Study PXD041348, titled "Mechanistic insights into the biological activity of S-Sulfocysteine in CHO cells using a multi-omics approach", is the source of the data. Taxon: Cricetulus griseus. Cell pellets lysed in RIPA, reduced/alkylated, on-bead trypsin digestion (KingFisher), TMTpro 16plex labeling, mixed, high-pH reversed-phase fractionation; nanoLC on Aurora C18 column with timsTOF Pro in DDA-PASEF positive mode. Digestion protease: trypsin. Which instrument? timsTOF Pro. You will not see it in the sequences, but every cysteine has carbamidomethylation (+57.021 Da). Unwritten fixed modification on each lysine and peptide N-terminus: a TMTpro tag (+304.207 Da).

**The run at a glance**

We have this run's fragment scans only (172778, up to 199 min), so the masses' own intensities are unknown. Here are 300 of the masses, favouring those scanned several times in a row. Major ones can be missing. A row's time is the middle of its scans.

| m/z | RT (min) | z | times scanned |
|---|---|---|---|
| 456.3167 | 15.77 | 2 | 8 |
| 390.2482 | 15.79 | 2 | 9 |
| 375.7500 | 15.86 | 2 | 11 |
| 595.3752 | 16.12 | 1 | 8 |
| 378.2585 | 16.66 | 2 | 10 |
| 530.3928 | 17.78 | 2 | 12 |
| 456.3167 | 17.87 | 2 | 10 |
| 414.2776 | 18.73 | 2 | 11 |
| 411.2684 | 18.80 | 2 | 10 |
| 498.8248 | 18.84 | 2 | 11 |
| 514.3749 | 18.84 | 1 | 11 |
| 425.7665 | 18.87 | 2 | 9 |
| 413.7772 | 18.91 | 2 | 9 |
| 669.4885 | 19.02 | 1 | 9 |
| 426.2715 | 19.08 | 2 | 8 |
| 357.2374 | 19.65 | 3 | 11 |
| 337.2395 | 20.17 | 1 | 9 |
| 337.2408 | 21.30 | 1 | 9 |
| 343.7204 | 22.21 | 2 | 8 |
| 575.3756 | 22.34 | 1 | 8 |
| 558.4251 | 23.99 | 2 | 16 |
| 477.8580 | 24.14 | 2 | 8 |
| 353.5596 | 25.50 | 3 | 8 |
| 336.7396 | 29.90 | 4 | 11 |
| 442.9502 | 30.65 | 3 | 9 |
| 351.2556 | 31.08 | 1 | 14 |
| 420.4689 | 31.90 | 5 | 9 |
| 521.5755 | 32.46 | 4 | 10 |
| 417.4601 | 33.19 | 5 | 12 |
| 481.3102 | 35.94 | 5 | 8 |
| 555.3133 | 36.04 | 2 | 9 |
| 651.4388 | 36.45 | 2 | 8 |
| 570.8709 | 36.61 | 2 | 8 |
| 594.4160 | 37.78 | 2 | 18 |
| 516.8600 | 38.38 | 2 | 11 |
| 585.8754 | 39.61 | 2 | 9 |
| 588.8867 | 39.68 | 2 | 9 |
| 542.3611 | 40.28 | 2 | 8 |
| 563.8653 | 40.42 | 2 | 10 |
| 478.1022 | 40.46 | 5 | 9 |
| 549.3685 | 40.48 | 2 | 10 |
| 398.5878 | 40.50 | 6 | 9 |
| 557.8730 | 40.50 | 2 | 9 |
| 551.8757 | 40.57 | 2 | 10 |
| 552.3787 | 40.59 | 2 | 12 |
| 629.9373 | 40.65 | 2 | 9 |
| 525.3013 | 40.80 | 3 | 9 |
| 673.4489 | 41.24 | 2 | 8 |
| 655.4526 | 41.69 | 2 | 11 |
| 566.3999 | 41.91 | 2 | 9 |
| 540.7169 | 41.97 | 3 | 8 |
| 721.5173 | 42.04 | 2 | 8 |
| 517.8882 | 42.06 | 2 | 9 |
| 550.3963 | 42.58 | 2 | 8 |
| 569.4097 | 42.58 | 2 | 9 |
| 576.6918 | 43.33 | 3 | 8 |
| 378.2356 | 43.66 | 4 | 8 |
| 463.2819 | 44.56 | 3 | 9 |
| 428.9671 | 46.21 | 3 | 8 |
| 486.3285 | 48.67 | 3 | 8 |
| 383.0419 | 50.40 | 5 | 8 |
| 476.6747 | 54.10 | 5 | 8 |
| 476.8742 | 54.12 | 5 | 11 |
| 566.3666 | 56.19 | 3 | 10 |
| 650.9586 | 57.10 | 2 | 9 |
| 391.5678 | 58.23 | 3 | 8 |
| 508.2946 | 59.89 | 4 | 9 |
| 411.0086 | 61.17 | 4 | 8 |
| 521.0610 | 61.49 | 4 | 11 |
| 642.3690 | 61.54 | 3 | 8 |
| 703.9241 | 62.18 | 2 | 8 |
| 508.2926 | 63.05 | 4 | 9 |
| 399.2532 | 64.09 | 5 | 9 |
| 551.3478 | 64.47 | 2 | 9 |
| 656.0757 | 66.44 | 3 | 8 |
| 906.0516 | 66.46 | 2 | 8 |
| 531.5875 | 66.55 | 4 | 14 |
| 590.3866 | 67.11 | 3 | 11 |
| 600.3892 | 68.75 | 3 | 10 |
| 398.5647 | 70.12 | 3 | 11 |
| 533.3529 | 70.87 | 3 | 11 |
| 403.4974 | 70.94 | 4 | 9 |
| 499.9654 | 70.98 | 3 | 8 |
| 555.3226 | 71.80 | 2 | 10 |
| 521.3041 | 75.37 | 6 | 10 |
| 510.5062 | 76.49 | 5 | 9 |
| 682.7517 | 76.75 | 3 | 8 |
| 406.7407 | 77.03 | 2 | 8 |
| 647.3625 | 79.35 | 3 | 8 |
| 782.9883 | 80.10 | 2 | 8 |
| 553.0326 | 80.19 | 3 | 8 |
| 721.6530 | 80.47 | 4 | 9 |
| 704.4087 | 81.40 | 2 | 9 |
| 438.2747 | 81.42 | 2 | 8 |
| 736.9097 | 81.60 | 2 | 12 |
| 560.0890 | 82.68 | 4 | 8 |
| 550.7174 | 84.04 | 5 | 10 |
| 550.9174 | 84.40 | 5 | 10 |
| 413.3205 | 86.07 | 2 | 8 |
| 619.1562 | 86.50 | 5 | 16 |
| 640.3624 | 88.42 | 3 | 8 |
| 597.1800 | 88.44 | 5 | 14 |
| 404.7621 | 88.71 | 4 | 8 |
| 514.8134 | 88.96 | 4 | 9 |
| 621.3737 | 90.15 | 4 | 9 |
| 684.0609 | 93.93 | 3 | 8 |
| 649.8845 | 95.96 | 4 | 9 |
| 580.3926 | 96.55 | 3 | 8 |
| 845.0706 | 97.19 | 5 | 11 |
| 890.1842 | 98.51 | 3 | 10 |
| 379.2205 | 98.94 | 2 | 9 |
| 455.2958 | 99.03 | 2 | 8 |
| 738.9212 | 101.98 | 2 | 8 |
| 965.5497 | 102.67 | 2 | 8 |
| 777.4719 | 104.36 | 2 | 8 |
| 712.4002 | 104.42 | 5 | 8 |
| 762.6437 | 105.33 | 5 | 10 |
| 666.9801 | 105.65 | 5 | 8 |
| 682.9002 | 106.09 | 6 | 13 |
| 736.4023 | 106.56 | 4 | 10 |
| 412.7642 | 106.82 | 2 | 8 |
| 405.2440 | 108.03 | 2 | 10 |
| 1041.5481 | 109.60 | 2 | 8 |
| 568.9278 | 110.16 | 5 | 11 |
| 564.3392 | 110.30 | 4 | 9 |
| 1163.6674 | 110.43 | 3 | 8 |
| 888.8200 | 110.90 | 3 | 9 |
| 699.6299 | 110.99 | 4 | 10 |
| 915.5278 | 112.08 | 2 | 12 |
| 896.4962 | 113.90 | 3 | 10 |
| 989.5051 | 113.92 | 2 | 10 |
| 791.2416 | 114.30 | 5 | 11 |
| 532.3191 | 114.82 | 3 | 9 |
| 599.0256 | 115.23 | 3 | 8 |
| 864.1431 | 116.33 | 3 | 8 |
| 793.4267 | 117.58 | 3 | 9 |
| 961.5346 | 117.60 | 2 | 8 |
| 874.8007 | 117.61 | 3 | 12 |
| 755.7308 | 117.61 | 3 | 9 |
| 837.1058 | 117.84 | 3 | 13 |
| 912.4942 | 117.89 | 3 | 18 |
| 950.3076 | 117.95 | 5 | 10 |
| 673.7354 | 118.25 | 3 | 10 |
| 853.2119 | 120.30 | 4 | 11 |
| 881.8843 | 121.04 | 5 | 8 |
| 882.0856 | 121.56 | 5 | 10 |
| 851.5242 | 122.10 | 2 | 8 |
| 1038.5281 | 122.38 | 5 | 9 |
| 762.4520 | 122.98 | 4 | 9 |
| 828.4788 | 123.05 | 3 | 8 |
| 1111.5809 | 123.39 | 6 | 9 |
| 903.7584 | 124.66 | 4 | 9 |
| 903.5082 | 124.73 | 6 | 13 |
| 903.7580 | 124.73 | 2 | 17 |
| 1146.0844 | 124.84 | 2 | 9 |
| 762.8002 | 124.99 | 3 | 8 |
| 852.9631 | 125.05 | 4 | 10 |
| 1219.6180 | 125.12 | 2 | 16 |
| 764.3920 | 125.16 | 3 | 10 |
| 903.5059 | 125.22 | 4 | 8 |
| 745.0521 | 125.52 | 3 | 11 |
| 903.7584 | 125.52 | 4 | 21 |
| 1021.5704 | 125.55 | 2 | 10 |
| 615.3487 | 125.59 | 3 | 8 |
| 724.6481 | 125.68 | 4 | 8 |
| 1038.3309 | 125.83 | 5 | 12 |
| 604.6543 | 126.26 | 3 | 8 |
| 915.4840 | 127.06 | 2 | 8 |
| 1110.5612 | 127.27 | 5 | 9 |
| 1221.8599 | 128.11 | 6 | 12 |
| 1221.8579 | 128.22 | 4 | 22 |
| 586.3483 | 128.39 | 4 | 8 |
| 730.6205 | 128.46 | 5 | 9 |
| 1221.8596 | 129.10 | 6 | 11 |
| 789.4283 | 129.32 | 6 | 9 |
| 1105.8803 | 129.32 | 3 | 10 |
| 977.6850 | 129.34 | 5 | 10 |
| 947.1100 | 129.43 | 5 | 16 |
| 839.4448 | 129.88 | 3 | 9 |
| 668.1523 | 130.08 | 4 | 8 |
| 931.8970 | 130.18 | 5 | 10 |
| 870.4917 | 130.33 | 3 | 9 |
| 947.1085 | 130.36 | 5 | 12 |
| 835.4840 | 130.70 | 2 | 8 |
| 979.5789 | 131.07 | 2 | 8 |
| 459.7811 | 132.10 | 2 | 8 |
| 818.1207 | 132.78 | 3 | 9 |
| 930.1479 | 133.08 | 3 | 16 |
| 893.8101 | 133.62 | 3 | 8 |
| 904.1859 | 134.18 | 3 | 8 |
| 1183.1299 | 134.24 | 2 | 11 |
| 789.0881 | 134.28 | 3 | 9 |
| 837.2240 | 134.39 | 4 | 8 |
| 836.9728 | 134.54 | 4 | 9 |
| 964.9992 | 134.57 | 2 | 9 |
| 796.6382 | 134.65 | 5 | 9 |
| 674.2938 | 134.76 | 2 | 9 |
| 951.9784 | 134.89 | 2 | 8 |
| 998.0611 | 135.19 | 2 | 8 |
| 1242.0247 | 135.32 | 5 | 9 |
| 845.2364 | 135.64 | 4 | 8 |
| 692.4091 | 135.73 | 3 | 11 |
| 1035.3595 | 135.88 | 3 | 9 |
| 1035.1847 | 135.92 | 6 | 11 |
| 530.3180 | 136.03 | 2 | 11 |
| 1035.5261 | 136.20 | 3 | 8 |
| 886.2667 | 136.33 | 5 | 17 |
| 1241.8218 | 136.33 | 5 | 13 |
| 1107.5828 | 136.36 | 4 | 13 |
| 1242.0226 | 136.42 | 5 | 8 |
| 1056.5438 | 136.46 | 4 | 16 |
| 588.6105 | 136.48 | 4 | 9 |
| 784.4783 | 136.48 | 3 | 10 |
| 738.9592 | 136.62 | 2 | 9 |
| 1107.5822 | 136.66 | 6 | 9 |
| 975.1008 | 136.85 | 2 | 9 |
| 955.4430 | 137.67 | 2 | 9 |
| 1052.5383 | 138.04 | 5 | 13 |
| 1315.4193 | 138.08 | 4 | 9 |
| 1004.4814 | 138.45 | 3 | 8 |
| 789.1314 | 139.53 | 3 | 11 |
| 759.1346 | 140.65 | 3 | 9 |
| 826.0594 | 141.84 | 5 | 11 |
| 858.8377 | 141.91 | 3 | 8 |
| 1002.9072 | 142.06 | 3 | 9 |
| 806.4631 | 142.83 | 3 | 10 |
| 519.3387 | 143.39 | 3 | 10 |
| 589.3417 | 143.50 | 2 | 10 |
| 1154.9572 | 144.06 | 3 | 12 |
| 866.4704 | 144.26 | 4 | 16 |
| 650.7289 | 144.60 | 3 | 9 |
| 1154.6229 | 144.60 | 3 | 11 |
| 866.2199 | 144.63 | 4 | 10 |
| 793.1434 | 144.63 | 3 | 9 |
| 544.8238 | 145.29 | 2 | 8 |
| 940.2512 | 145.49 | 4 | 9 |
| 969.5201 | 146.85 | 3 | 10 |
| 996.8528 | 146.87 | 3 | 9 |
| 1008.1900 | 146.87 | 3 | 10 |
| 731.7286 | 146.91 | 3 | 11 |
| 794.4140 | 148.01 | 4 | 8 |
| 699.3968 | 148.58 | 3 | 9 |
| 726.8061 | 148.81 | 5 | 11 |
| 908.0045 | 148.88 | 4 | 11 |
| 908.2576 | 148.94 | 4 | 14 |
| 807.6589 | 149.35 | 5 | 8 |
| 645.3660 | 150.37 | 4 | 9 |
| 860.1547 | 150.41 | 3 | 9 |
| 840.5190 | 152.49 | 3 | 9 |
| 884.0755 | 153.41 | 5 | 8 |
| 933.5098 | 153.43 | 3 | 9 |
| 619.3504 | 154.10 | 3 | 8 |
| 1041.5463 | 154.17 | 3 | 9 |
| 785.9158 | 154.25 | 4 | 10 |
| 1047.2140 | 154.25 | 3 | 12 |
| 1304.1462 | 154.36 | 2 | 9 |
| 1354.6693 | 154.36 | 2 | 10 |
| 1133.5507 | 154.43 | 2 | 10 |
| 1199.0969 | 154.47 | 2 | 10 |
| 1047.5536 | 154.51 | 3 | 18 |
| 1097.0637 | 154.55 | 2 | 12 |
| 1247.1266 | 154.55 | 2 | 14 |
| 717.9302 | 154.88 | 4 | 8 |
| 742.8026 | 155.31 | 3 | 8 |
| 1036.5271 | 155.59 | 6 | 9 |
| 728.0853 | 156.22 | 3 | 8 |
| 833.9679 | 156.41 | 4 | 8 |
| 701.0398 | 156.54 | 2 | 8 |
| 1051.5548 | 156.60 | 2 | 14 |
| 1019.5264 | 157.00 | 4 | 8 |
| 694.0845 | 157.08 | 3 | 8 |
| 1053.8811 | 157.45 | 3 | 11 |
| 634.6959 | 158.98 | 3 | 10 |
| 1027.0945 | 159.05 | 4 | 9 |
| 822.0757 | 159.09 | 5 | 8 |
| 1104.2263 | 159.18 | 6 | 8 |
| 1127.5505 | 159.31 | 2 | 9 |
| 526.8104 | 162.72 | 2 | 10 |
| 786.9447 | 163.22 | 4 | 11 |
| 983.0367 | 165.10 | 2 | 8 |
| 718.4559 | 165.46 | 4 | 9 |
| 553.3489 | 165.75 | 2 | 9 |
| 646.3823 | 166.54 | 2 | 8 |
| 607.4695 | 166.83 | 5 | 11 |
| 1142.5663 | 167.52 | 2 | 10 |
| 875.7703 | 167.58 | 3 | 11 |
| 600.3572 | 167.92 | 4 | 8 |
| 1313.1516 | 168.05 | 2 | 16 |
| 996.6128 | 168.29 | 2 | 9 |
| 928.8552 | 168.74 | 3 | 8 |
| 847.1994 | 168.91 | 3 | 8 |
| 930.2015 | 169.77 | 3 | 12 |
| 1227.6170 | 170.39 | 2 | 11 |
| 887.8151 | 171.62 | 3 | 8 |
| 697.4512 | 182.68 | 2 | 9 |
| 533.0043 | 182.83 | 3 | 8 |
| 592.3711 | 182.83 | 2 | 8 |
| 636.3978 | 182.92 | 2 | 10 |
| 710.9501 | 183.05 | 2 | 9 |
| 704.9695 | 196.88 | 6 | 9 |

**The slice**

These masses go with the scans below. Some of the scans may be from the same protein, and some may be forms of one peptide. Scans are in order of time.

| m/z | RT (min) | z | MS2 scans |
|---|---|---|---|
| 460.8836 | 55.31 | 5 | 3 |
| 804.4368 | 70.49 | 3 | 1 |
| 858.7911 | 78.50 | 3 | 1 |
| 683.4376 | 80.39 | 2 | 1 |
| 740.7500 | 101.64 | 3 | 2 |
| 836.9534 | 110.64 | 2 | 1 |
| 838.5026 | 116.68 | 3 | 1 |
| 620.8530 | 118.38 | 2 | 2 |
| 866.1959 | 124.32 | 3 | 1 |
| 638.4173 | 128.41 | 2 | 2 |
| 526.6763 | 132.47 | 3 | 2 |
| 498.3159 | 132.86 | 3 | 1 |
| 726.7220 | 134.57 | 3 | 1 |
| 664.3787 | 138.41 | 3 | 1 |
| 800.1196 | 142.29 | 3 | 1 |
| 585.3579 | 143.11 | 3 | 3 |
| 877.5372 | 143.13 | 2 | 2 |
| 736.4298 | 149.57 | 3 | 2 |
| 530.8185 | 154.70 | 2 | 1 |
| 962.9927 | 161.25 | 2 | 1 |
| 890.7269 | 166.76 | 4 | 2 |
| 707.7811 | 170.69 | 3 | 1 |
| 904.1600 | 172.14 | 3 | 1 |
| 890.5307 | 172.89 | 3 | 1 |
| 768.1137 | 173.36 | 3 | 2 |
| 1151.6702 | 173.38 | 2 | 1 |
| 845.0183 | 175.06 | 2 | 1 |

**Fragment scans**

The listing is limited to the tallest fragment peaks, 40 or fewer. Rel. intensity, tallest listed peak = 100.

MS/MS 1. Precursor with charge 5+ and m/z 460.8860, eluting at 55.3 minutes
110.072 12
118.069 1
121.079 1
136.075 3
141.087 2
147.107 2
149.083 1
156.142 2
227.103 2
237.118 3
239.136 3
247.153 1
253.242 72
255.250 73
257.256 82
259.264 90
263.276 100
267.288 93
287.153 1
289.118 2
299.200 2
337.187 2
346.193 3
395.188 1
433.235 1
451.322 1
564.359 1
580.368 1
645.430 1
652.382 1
ID: unidentified

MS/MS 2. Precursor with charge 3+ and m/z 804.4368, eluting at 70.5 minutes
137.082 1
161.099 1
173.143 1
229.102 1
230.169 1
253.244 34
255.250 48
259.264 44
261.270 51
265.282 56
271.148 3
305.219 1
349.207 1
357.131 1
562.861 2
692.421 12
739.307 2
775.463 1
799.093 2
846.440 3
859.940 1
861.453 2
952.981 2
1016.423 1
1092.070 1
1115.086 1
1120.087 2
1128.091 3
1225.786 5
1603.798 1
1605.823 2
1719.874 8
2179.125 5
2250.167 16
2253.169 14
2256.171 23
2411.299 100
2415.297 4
ID: CCNNYAVTKPSGK
Reliability: 85%
Competing matches: nothing close
Interpreted peaks: 562.861 y5^2 | 692.421 y4 | 739.307 b3 | 1016.423 b5 | 1225.786 y6 | 1719.874 b9 | 2411.299 precursor

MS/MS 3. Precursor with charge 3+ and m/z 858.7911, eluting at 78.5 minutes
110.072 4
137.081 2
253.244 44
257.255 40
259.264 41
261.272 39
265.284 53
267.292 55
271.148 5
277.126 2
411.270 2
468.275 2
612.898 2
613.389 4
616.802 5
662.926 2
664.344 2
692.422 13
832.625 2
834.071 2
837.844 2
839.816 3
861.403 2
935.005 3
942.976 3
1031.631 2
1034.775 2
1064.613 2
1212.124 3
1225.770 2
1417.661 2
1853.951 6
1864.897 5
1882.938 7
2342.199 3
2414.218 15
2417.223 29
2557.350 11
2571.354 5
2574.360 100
Compared with scan 2, this peptide measures about 163.06 Da heavier. Recurring here: scan 2's y4 and y6. Shifted by that mass: that scan's b9 to 1882.938 (b10 here).
ID: YCCNNYAVTKPSGK
Reliability: 80%
Competing matches: nothing close
Interpreted peaks: 468.275 b1 | 613.389 y6^2 | 662.926 y7^2 | 692.422 y4 | 1225.770 y6 | 1882.938 b10 | 2574.360 precursor

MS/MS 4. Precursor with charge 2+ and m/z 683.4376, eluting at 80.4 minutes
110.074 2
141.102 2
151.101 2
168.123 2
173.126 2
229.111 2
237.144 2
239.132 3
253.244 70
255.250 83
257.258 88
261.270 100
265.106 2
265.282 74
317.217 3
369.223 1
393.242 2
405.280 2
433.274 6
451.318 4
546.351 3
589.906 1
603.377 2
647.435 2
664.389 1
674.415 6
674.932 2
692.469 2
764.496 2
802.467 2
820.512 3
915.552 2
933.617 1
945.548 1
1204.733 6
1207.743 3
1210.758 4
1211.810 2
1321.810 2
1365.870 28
ID: QIGAQLK
Reliability: 90%
Competing matches: nothing close
Interpreted peaks: 405.280 a1 | 433.274 b1 | 451.318 y1 | 546.351 b2 | 603.377 b3 | 674.415 b4 | 674.932 precursor-NH3^2 | 692.469 y3 | 802.467 b5 | 820.512 y5 | 915.552 b6 | 933.617 y6 | 1365.870 precursor

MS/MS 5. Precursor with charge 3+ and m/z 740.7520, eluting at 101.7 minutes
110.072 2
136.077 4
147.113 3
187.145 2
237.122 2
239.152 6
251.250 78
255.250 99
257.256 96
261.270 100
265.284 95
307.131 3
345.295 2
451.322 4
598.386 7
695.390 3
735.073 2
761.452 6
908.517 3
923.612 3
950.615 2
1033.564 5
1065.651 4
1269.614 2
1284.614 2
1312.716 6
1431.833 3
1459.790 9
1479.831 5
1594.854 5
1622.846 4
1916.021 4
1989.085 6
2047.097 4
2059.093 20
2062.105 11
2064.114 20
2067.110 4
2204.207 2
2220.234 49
ID: DKVNCSFYFK
Reliability: 90%
Competing matches: nothing close
Interpreted peaks: 136.077 imm Y | 451.322 y1 | 598.386 y2 | 735.073 precursor-NH3^3 | 761.452 y3 | 908.517 y4 | 923.612 a3 | 1065.651 b4 | 1269.614 y7 | 1312.716 b6 | 1459.790 b7 | 1594.854 a8 | 1622.846 b8 | 2220.234 precursor

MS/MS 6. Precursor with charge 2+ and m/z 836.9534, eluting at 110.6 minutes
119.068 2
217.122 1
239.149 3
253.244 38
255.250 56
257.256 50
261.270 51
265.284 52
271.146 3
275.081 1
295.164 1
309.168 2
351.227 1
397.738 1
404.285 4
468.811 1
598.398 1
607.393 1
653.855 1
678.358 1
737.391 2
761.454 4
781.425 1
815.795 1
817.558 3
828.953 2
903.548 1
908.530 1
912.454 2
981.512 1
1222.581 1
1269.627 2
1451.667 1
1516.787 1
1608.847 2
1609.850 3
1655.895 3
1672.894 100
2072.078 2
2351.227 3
Compared with scan 5, this peptide measures about 547.34 Da lighter. Shared peaks include that scan's y2, y3, y4 and y7. Moved by the same mass: scan 5's b7 to 912.454 (b5 here).
ID: VNCSFYFK
Reliability: 90%
Competing matches: nothing close
Interpreted peaks: 404.285 b1 | 598.398 y2 | 678.358 b3 | 761.454 y3 | 908.530 y4 | 912.454 b5 | 1222.581 b7 | 1269.627 y7

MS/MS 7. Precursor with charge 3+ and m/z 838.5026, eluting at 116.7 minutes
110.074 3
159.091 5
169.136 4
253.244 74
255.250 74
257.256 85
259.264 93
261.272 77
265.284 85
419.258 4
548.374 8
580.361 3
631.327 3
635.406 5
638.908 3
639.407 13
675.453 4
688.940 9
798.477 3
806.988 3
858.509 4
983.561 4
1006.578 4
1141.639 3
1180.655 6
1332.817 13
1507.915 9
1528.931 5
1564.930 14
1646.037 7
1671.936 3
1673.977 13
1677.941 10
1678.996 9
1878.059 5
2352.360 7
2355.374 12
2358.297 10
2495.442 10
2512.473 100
ID: KGLELQVMGLQQEK
Reliability: 85%
Competing matches: nothing close
Interpreted peaks: 580.361 y2 | 639.407 b6^2 | 688.940 b7^2 | 1006.578 y6 | 1507.915 b8 | 1564.930 b9

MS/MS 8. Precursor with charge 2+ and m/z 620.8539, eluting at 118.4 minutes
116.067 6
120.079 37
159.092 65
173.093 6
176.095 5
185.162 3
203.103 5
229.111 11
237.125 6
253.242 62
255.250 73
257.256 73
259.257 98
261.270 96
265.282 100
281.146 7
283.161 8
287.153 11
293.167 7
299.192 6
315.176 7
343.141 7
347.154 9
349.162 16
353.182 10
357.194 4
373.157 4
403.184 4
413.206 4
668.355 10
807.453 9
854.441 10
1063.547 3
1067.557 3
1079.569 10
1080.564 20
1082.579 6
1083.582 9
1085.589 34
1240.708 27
ID: EFSWIVR
Reliability: 90%
Competing matches: nothing close
Interpreted peaks: 120.079 imm F | 159.092 imm W | 668.355 b3 | 807.453 y6 | 854.441 b4 | 1240.708 precursor

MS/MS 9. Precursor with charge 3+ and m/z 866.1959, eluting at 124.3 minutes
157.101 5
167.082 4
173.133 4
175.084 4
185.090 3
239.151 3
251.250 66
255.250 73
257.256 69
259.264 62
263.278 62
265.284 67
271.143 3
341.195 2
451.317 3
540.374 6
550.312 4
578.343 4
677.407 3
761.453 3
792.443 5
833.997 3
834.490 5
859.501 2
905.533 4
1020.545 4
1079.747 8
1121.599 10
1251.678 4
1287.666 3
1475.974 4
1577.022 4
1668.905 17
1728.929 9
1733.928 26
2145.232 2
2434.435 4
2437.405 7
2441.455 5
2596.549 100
ID: STGLELDTPSLVPVKK
Reliability: 90%
Competing matches: nothing close
Interpreted peaks: 451.317 y1 | 540.374 y4^2 | 550.312 b3 | 792.443 b5 | 905.533 b6 | 1020.545 b7 | 1079.747 y4 | 1121.599 b8 | 1287.666 b10-H2O | 1475.974 y8 | 1577.022 y9

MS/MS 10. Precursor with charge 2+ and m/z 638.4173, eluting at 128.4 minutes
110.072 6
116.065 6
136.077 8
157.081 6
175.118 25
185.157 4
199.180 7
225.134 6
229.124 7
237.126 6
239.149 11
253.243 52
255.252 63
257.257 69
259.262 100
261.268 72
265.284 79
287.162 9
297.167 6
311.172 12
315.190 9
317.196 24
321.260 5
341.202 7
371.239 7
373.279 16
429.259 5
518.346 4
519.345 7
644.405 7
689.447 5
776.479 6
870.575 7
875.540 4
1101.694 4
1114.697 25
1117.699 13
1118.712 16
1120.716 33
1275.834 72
ID: TLIGSVLLR
Reliability: 90%
Competing matches: nothing close
Interpreted peaks: 175.118 y1 | 519.345 b2 | 644.405 y6 | 689.447 b4 | 776.479 b5 | 870.575 y8 | 875.540 b6

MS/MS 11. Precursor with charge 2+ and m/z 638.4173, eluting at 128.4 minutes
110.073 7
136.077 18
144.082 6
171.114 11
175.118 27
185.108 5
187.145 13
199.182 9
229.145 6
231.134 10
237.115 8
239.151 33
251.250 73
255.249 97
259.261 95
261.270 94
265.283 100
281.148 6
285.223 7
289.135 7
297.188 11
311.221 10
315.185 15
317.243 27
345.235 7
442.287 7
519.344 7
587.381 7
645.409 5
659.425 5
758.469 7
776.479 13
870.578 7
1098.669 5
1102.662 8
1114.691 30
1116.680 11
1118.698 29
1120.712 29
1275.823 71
The same precursor as scan 10 and at about the same time. Shared peaks include that scan's b2, b5, y1 and y8.
ID: TLIGSVLLR
Reliability: 90%
Competing matches: nothing close
Interpreted peaks: 175.118 y1 | 519.344 b2 | 587.381 y5 | 758.469 b5-H2O | 776.479 b5 | 870.578 y8 | 1275.823 precursor

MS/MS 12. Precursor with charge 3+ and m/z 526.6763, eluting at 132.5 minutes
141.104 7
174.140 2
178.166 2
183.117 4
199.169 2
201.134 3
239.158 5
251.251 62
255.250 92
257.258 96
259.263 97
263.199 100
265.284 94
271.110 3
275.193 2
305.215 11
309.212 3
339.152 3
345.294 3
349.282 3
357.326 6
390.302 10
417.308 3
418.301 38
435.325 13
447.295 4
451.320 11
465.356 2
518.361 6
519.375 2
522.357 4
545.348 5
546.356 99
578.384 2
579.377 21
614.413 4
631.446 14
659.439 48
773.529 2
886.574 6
ID: LQILNLGAK
Reliability: 99%
Competing matches: nothing close
Interpreted peaks: 305.215 cleaved tag | 390.302 a1 | 418.301 b1 | 451.320 y1 | 518.361 a2 | 522.357 y2 | 546.356 b2 | 579.377 y3 | 631.446 a3 | 659.439 b3 | 886.574 b5

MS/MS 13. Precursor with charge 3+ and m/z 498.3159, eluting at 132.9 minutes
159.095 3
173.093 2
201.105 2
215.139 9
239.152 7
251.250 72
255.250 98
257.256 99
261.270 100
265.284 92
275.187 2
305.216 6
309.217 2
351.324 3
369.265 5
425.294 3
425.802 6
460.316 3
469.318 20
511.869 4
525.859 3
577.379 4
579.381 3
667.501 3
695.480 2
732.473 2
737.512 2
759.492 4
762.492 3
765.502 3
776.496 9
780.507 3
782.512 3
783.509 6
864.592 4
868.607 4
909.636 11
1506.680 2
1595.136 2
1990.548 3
ID: KLSLPMPV
Reliability: 90%
Competing matches: nothing close
Interpreted peaks: 215.139 y2 | 369.265 b1^2 | 425.802 b2^2 | 460.316 b3-H2O^2 | 469.318 b3^2 | 525.859 b4^2 | 737.512 b1 | 909.636 a3

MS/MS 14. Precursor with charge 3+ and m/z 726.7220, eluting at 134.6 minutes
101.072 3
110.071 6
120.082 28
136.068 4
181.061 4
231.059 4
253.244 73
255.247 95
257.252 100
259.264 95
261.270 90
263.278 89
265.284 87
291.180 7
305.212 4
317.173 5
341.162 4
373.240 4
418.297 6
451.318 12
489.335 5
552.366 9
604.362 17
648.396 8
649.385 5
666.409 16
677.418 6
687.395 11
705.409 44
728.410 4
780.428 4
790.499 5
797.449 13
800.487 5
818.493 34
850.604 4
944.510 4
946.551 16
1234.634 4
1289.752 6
ID: LADTLQQCFMNTK
Reliability: 99%
Competing matches: nothing close
Interpreted peaks: 101.072 imm Q | 120.082 imm F | 305.212 cleaved tag | 418.297 b1 | 451.318 y1 | 489.335 b2 | 552.366 y2 | 604.362 b3 | 648.396 y3-H2O | 649.385 y3-NH3 | 666.409 y3 | 677.418 a4 | 687.395 b4-H2O | 705.409 b4 | 780.428 y4-NH3 | 790.499 a5 | 797.449 y4 | 800.487 b5-H2O | 818.493 b5 | 944.510 y5 | 946.551 b6 | 1234.634 b8

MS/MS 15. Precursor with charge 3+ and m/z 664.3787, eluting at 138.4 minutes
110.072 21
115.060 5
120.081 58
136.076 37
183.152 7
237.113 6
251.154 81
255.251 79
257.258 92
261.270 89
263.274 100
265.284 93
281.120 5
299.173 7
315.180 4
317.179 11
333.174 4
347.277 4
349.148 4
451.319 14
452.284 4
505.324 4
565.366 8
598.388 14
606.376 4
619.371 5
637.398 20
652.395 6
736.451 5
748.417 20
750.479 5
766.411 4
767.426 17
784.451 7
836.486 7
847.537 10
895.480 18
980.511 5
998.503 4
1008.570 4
ID: FISDQLFTHFK
Reliability: 99%
Competing matches: nothing close
Interpreted peaks: 110.072 imm H | 120.081 imm F | 451.319 y1 | 452.284 b1 | 565.366 b2 | 598.388 y2 | 652.395 b3 | 767.426 b4 | 836.486 y4 | 895.480 b5 | 1008.570 b6
Another precursor seems to contribute: GVSAEYSFPIWK [z=3] - 619.371 b4 | 637.398 y2 | 748.417 b5 | 750.479 y3 | 847.537 y4 | 998.503 b7

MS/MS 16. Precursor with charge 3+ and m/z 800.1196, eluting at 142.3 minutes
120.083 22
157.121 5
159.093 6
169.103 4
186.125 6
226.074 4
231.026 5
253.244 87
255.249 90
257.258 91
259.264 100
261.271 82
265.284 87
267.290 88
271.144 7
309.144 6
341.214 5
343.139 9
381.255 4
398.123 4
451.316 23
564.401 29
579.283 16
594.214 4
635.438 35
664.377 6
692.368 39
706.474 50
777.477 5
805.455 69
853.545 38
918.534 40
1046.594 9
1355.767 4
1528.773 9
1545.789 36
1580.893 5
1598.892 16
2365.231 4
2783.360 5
ID: NCIIIQNGDNVFAAIK
Reliability: 99%
Competing matches: nothing close
Interpreted peaks: 451.316 y1 | 564.401 y2 | 579.283 b2 | 635.438 y3 | 664.377 a3 | 692.368 b3 | 706.474 y4 | 805.455 b4 | 853.545 y5 | 918.534 b5 | 1046.594 b6 | 1528.773 b11-NH3 | 1545.789 b11

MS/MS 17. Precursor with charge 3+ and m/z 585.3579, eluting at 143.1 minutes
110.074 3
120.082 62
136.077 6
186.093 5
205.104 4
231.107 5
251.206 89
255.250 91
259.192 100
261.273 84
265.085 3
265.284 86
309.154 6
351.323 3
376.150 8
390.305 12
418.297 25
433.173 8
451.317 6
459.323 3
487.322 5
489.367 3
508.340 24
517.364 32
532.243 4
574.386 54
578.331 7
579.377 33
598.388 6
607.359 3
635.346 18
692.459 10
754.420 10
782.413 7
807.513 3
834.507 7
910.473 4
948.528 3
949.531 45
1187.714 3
ID: LVGPYDILAGK
Reliability: 99%
Competing matches: nothing close
Interpreted peaks: 136.077 imm Y | 376.150 internal-PYD | 390.305 a1 | 418.297 b1 | 433.173 internal-GPYD | 451.317 y1 | 489.367 a2 | 508.340 y2 | 517.364 b2 | 574.386 b3 | 579.377 y3 | 692.459 y4 | 834.507 b5 | 949.531 b6

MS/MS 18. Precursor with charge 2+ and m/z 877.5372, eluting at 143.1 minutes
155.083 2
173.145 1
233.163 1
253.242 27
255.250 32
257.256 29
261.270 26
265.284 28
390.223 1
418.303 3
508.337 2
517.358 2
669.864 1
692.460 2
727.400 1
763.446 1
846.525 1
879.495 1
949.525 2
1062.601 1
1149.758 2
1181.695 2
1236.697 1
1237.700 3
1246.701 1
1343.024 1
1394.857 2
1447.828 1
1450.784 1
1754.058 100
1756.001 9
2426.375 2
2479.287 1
The same neutral mass as scan 17, in a different charge state and at about the same time. Recurring here: scan 17's b1, b2, b6, y2 and y4.
ID: LVGPYDILAGK
Reliability: 90%
Competing matches: nothing close
Interpreted peaks: 418.303 b1 | 508.337 y2 | 517.358 b2 | 692.460 y4 | 949.525 b6 | 1062.601 b7 | 1237.700 y9 | 1246.701 b9 | 1754.058 precursor

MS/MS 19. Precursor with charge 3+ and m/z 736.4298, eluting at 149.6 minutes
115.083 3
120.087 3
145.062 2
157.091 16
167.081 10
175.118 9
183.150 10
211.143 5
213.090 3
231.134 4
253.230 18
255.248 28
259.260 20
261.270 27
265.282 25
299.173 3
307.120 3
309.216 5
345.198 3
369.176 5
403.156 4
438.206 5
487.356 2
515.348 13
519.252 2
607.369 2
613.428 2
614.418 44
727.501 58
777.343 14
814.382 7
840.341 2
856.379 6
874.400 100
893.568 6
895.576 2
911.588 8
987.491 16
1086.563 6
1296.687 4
ID: PLVLPSPLVIPGSNSQER
Reliability: 99%
Competing matches: nothing close
Interpreted peaks: 145.062 internal-GS | 175.118 y1 | 183.150 internal-LP-CO | 211.143 internal-LP | 487.356 a2 | 515.348 b2 | 519.252 y4 | 614.418 b3 | 727.501 b4 | 777.343 y7 | 856.379 y8-H2O | 874.400 y8 | 893.568 b6-H2O | 911.588 b6 | 987.491 y9 | 1086.563 y10 | 1296.687 y12

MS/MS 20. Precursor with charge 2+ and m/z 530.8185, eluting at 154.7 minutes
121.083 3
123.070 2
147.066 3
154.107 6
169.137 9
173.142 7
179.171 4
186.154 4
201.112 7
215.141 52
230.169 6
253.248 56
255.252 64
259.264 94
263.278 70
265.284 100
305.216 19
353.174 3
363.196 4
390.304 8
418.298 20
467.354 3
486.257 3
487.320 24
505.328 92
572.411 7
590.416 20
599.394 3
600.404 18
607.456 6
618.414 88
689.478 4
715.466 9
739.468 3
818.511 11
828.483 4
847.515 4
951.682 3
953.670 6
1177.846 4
ID: LSLPMPV
Reliability: 75%
Competing matches: nothing close
Interpreted peaks: 215.141 y2 | 305.216 cleaved tag | 390.304 a1 | 418.298 b1 | 487.320 b2-H2O | 505.328 b2 | 590.416 a3 | 600.404 b3-H2O | 618.414 b3 | 715.466 b4

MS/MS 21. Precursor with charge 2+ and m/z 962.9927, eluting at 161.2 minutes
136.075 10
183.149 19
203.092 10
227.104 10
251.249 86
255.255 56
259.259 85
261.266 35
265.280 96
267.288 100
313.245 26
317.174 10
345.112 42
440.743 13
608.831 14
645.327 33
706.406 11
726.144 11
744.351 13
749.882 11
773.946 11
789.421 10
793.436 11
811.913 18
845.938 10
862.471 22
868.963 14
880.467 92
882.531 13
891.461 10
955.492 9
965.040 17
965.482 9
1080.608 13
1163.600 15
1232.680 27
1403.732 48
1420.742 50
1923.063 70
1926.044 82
ID: SSLNSSPWSGLMALGN
Reliability: 80%
Competing matches: nothing close
Interpreted peaks: 706.406 b4 | 793.436 b5 | 880.467 b6 | 1163.600 b8 | 1420.742 b11

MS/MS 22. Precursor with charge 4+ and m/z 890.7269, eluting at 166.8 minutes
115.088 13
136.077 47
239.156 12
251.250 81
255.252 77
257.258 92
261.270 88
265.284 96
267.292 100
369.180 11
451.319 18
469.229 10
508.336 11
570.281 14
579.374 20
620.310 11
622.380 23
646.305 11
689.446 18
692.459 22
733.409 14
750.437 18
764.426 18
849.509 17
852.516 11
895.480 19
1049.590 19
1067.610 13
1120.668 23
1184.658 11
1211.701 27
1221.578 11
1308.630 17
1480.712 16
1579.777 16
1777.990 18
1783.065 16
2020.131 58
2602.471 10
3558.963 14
ID: GMLTGMNETSATVIAAPQNFTPSMILQK
Reliability: 60%
Competing matches: nothing close
Interpreted peaks: 451.319 y1 | 579.374 y2 | 692.459 y3 | 733.409 y10-NH3^2 | 764.426 b5 | 1120.668 y7 | 1221.578 b9-H2O | 1308.630 b10-H2O | 1480.712 b12-H2O | 1579.777 b13-H2O

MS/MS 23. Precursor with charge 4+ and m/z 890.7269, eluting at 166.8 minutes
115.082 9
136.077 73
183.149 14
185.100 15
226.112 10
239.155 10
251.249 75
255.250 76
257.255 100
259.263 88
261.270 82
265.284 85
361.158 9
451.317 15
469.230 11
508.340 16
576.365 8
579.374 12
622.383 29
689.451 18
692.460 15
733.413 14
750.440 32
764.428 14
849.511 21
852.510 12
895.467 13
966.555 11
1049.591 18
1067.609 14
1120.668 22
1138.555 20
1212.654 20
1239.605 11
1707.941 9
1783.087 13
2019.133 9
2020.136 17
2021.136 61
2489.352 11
ID: GMLTGMNETSATVIAAPQNFTPSMILQK
Reliability: 90%
Competing matches: nothing close
Interpreted peaks: 451.317 y1 | 579.374 y2 | 692.460 y3 | 733.413 y10-NH3^2 | 764.428 b5 | 895.467 b6 | 1120.668 y7 | 1138.555 b8 | 1239.605 b9 | 1707.941 y12

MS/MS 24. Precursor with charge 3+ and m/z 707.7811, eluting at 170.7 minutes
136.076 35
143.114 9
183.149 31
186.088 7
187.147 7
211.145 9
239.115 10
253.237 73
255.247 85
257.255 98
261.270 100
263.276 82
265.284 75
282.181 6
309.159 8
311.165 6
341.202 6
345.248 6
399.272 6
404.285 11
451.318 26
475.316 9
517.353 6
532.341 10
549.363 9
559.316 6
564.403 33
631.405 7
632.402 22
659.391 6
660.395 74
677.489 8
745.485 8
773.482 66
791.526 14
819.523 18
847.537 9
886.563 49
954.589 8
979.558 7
ID: VAGQLLPLAYNLLK
Reliability: 99%
Competing matches: nothing close
Interpreted peaks: 136.076 imm Y | 282.181 internal-PLA | 404.285 b1 | 451.318 y1 | 475.316 b2 | 532.341 b3 | 564.403 y2 | 632.402 a4 | 660.395 b4 | 677.489 y3 | 745.485 a5 | 773.482 b5 | 791.526 y4 | 886.563 b6 | 954.589 y5

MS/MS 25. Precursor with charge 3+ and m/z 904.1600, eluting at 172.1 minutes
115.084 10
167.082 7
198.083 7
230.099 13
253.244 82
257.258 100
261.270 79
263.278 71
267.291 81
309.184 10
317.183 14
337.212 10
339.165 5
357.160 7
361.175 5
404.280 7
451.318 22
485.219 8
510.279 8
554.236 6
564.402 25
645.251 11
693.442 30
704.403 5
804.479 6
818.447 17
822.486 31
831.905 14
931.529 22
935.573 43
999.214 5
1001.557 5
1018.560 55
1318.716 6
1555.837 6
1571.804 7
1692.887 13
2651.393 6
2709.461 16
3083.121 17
ID: VWNNLSPCVQCILEELK
Reliability: 99%
Competing matches: nothing close
Interpreted peaks: 357.160 internal-PCV | 404.280 b1 | 451.318 y1 | 485.219 internal-PCVQ | 564.402 y2 | 693.442 y3 | 704.403 b3 | 804.479 y4-H2O | 818.447 b4 | 822.486 y4 | 931.529 b5 | 935.573 y5 | 1018.560 b6 | 1692.887 y11

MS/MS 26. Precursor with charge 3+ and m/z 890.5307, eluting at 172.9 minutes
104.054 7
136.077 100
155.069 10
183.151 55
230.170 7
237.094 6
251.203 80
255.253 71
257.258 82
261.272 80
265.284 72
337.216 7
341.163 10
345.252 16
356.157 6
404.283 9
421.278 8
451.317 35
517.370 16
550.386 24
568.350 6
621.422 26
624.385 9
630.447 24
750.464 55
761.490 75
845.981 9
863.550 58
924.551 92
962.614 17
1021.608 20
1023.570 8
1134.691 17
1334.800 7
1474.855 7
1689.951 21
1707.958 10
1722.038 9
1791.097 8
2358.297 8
ID: VLLMYPILSTGNTVIEAVK
Reliability: 99%
Competing matches: nothing close
Interpreted peaks: 104.054 imm M | 136.077 imm Y | 404.283 b1 | 451.317 y1 | 517.370 b2 | 550.386 y2 | 621.422 y3 | 630.447 b3 | 750.464 y4 | 761.490 b4 | 863.550 y5 | 924.551 b5 | 962.614 y6 | 1021.608 b6 | 1134.691 b7 | 1334.800 b9 | 1474.855 b11-H2O | 1689.951 b13-H2O | 1707.958 b13

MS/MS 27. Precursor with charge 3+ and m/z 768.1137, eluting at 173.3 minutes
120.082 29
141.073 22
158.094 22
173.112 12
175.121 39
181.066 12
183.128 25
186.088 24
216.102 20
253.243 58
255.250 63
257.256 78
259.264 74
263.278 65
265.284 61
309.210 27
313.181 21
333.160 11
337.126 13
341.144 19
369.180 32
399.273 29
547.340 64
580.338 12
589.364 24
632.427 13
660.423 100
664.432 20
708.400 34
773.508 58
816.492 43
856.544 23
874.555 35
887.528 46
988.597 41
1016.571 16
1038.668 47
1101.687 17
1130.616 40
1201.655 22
ID: LEILTNLANEANISTLLR
Reliability: 99%
Competing matches: nothing close
Interpreted peaks: 158.094 y1-NH3 | 175.121 y1 | 186.088 internal-AN | 547.340 b2 | 589.364 y5 | 632.427 a3 | 660.423 b3 | 773.508 b4 | 816.492 y7 | 856.544 b5-H2O | 874.555 b5 | 887.528 y8 | 988.597 b6 | 1016.571 y9 | 1101.687 b7 | 1130.616 y10 | 1201.655 y11

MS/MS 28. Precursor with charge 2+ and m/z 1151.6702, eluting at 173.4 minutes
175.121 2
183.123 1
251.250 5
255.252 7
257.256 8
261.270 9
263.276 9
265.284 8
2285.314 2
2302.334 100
ID: LEILTNLANEANISTLLR
Reliability: 60%
Competing matches: nothing close
Interpreted peaks: 175.121 y1 | 2302.334 precursor

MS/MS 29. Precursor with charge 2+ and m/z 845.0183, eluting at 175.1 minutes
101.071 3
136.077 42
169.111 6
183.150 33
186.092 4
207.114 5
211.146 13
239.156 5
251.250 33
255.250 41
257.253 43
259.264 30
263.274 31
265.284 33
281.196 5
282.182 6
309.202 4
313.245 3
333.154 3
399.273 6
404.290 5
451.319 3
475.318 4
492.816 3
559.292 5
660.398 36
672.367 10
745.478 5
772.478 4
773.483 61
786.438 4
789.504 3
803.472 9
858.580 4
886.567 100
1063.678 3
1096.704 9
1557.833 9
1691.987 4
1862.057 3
Against scan 24, the neutral mass is about 432.30 Da lighter. Shared peaks include that scan's b2, b4, b5 and b6.
ID: VAGQLLPLAYNLL
Reliability: 99%
Competing matches: nothing close
Interpreted peaks: 101.071 imm Q | 136.077 imm Y | 183.150 internal-LP-CO | 211.146 internal-LP | 282.182 internal-PLA | 475.318 b2 | 660.398 b4 | 672.367 internal-PLAYNL | 773.483 b5 | 786.438 y7-NH3 | 803.472 y7 | 886.567 b6 | 1096.704 b8

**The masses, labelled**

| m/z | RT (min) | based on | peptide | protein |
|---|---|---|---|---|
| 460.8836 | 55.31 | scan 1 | unknown | - |
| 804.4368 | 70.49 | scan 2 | CCNNYAVTKPSGK | FYVE and coiled-coil domain-containing protein 1 (G3HWT7) |
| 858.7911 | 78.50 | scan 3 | YCCNNYAVTKPSGK (uncertain) | FYVE and coiled-coil domain-containing protein 1 (G3HWT7), if the peptide is right |
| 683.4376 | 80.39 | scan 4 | QIGAQLK | Uprt |
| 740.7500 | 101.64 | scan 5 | DKVNCSFYFK | U2af1 |
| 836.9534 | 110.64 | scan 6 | VNCSFYFK | U2af1 |
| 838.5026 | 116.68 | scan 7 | KGLELQVMGLQQEK | FYVE and coiled-coil domain-containing protein 1 (G3HWT7) |
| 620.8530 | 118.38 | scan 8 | EFSWIVR | FYVE and coiled-coil domain-containing protein 1 (G3HWT7) |
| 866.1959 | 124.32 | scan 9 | STGLELDTPSLVPVKK | Serine/threonine-protein phosphatase 1 regulatory subunit 10 (G3HQQ7) |
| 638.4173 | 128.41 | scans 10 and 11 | TLIGSVLLR | Ap3b1 |
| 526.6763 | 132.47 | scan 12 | LQILNLGAK | Ap3b1 |
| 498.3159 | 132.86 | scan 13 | KLSLPMPV | Kdelr3 |
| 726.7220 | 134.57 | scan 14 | LADTLQQCFMNTK | FYVE and coiled-coil domain-containing protein 1 (G3HWT7) |
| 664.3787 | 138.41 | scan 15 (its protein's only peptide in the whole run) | FISDQLFTHFK | Dynamin-binding protein (A0A8C2QCR3) (rests on one peptide) |
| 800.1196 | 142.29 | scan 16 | NCIIIQNGDNVFAAIK | Histone PARylation factor 1 (A0A8C2QKW0) |
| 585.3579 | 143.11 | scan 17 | LVGPYDILAGK | Histone PARylation factor 1 (A0A8C2QKW0) |
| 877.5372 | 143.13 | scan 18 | LVGPYDILAGK | Histone PARylation factor 1 (A0A8C2QKW0) |
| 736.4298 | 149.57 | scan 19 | PLVLPSPLVIPGSNSQER | Serine/threonine-protein phosphatase 1 regulatory subunit 10 (G3HQQ7) |
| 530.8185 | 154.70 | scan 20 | LSLPMPV (uncertain) | Kdelr3, if the peptide is right |
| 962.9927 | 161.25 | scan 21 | SSLNSSPWSGLMALGN (uncertain) | Dolichyl-diphosphooligosaccharide--protein glycosyltransferase subunit STT3B (A0A8C2QNK8), if the peptide is right |
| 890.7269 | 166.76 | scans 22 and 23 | GMLTGMNETSATVIAAPQNFTPSMILQK | Ap3b1 |
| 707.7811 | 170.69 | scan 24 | VAGQLLPLAYNLLK | Histone PARylation factor 1 (A0A8C2QKW0) |
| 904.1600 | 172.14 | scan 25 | VWNNLSPCVQCILEELK | LAS1-like (S. cerevisiae) (A0A8C2N2S0) |
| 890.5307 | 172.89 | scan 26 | VLLMYPILSTGNTVIEAVK | Uprt |
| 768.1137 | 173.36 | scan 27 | LEILTNLANEANISTLLR | Ap3b1 |
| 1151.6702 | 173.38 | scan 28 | LEILTNLANEANISTLLR (uncertain) | Ap3b1, if the peptide is right |
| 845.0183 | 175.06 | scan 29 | VAGQLLPLAYNLL | Histone PARylation factor 1 (A0A8C2QKW0) |

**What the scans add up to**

- Scans 2, 7, 8 and 14: 4 peptides of FYVE and coiled-coil domain-containing protein 1 (I79_015451, G3HWT7). These scans cover residues 155-167, 955-968, 1195-1201 and 1216-1228 of its 1488 residues. Scan 3 may belong here too.
- Scans 4 and 26: 2 peptides of Uracil phosphoribosyltransferase homolog (Uprt, A0A8C2LBP5). These scans cover residues 102-108 and 231-249 of its 306 residues.
- Scans 5 and 6: 2 peptides of Splicing factor U2AF 35 kDa subunit isoform X4 (U2af1, A0A8C2LDR2). These scans cover residues 14-23 of its 239 residues.
- Scans 9 and 19: 2 peptides of Serine/threonine-protein phosphatase 1 regulatory subunit 10 (I79_013162, G3HQQ7). These scans cover residues 210-225 and 466-483 of its 959 residues.
- Scans 10, 11, 12, 23 and 27: 4 peptides of AP-3 complex subunit beta (Ap3b1, G3H316). These scans cover residues 389-406, 533-541, 995-1022 and 1074-1082 of its 1091 residues. Scans 22 and 28 may belong here too.
- Scans 16, 17, 18, 24 and 29: 4 peptides of Histone PARylation factor 1 (A0A8C2QKW0). These scans cover residues 80-90, 151-166 and 308-321 of its 346 residues.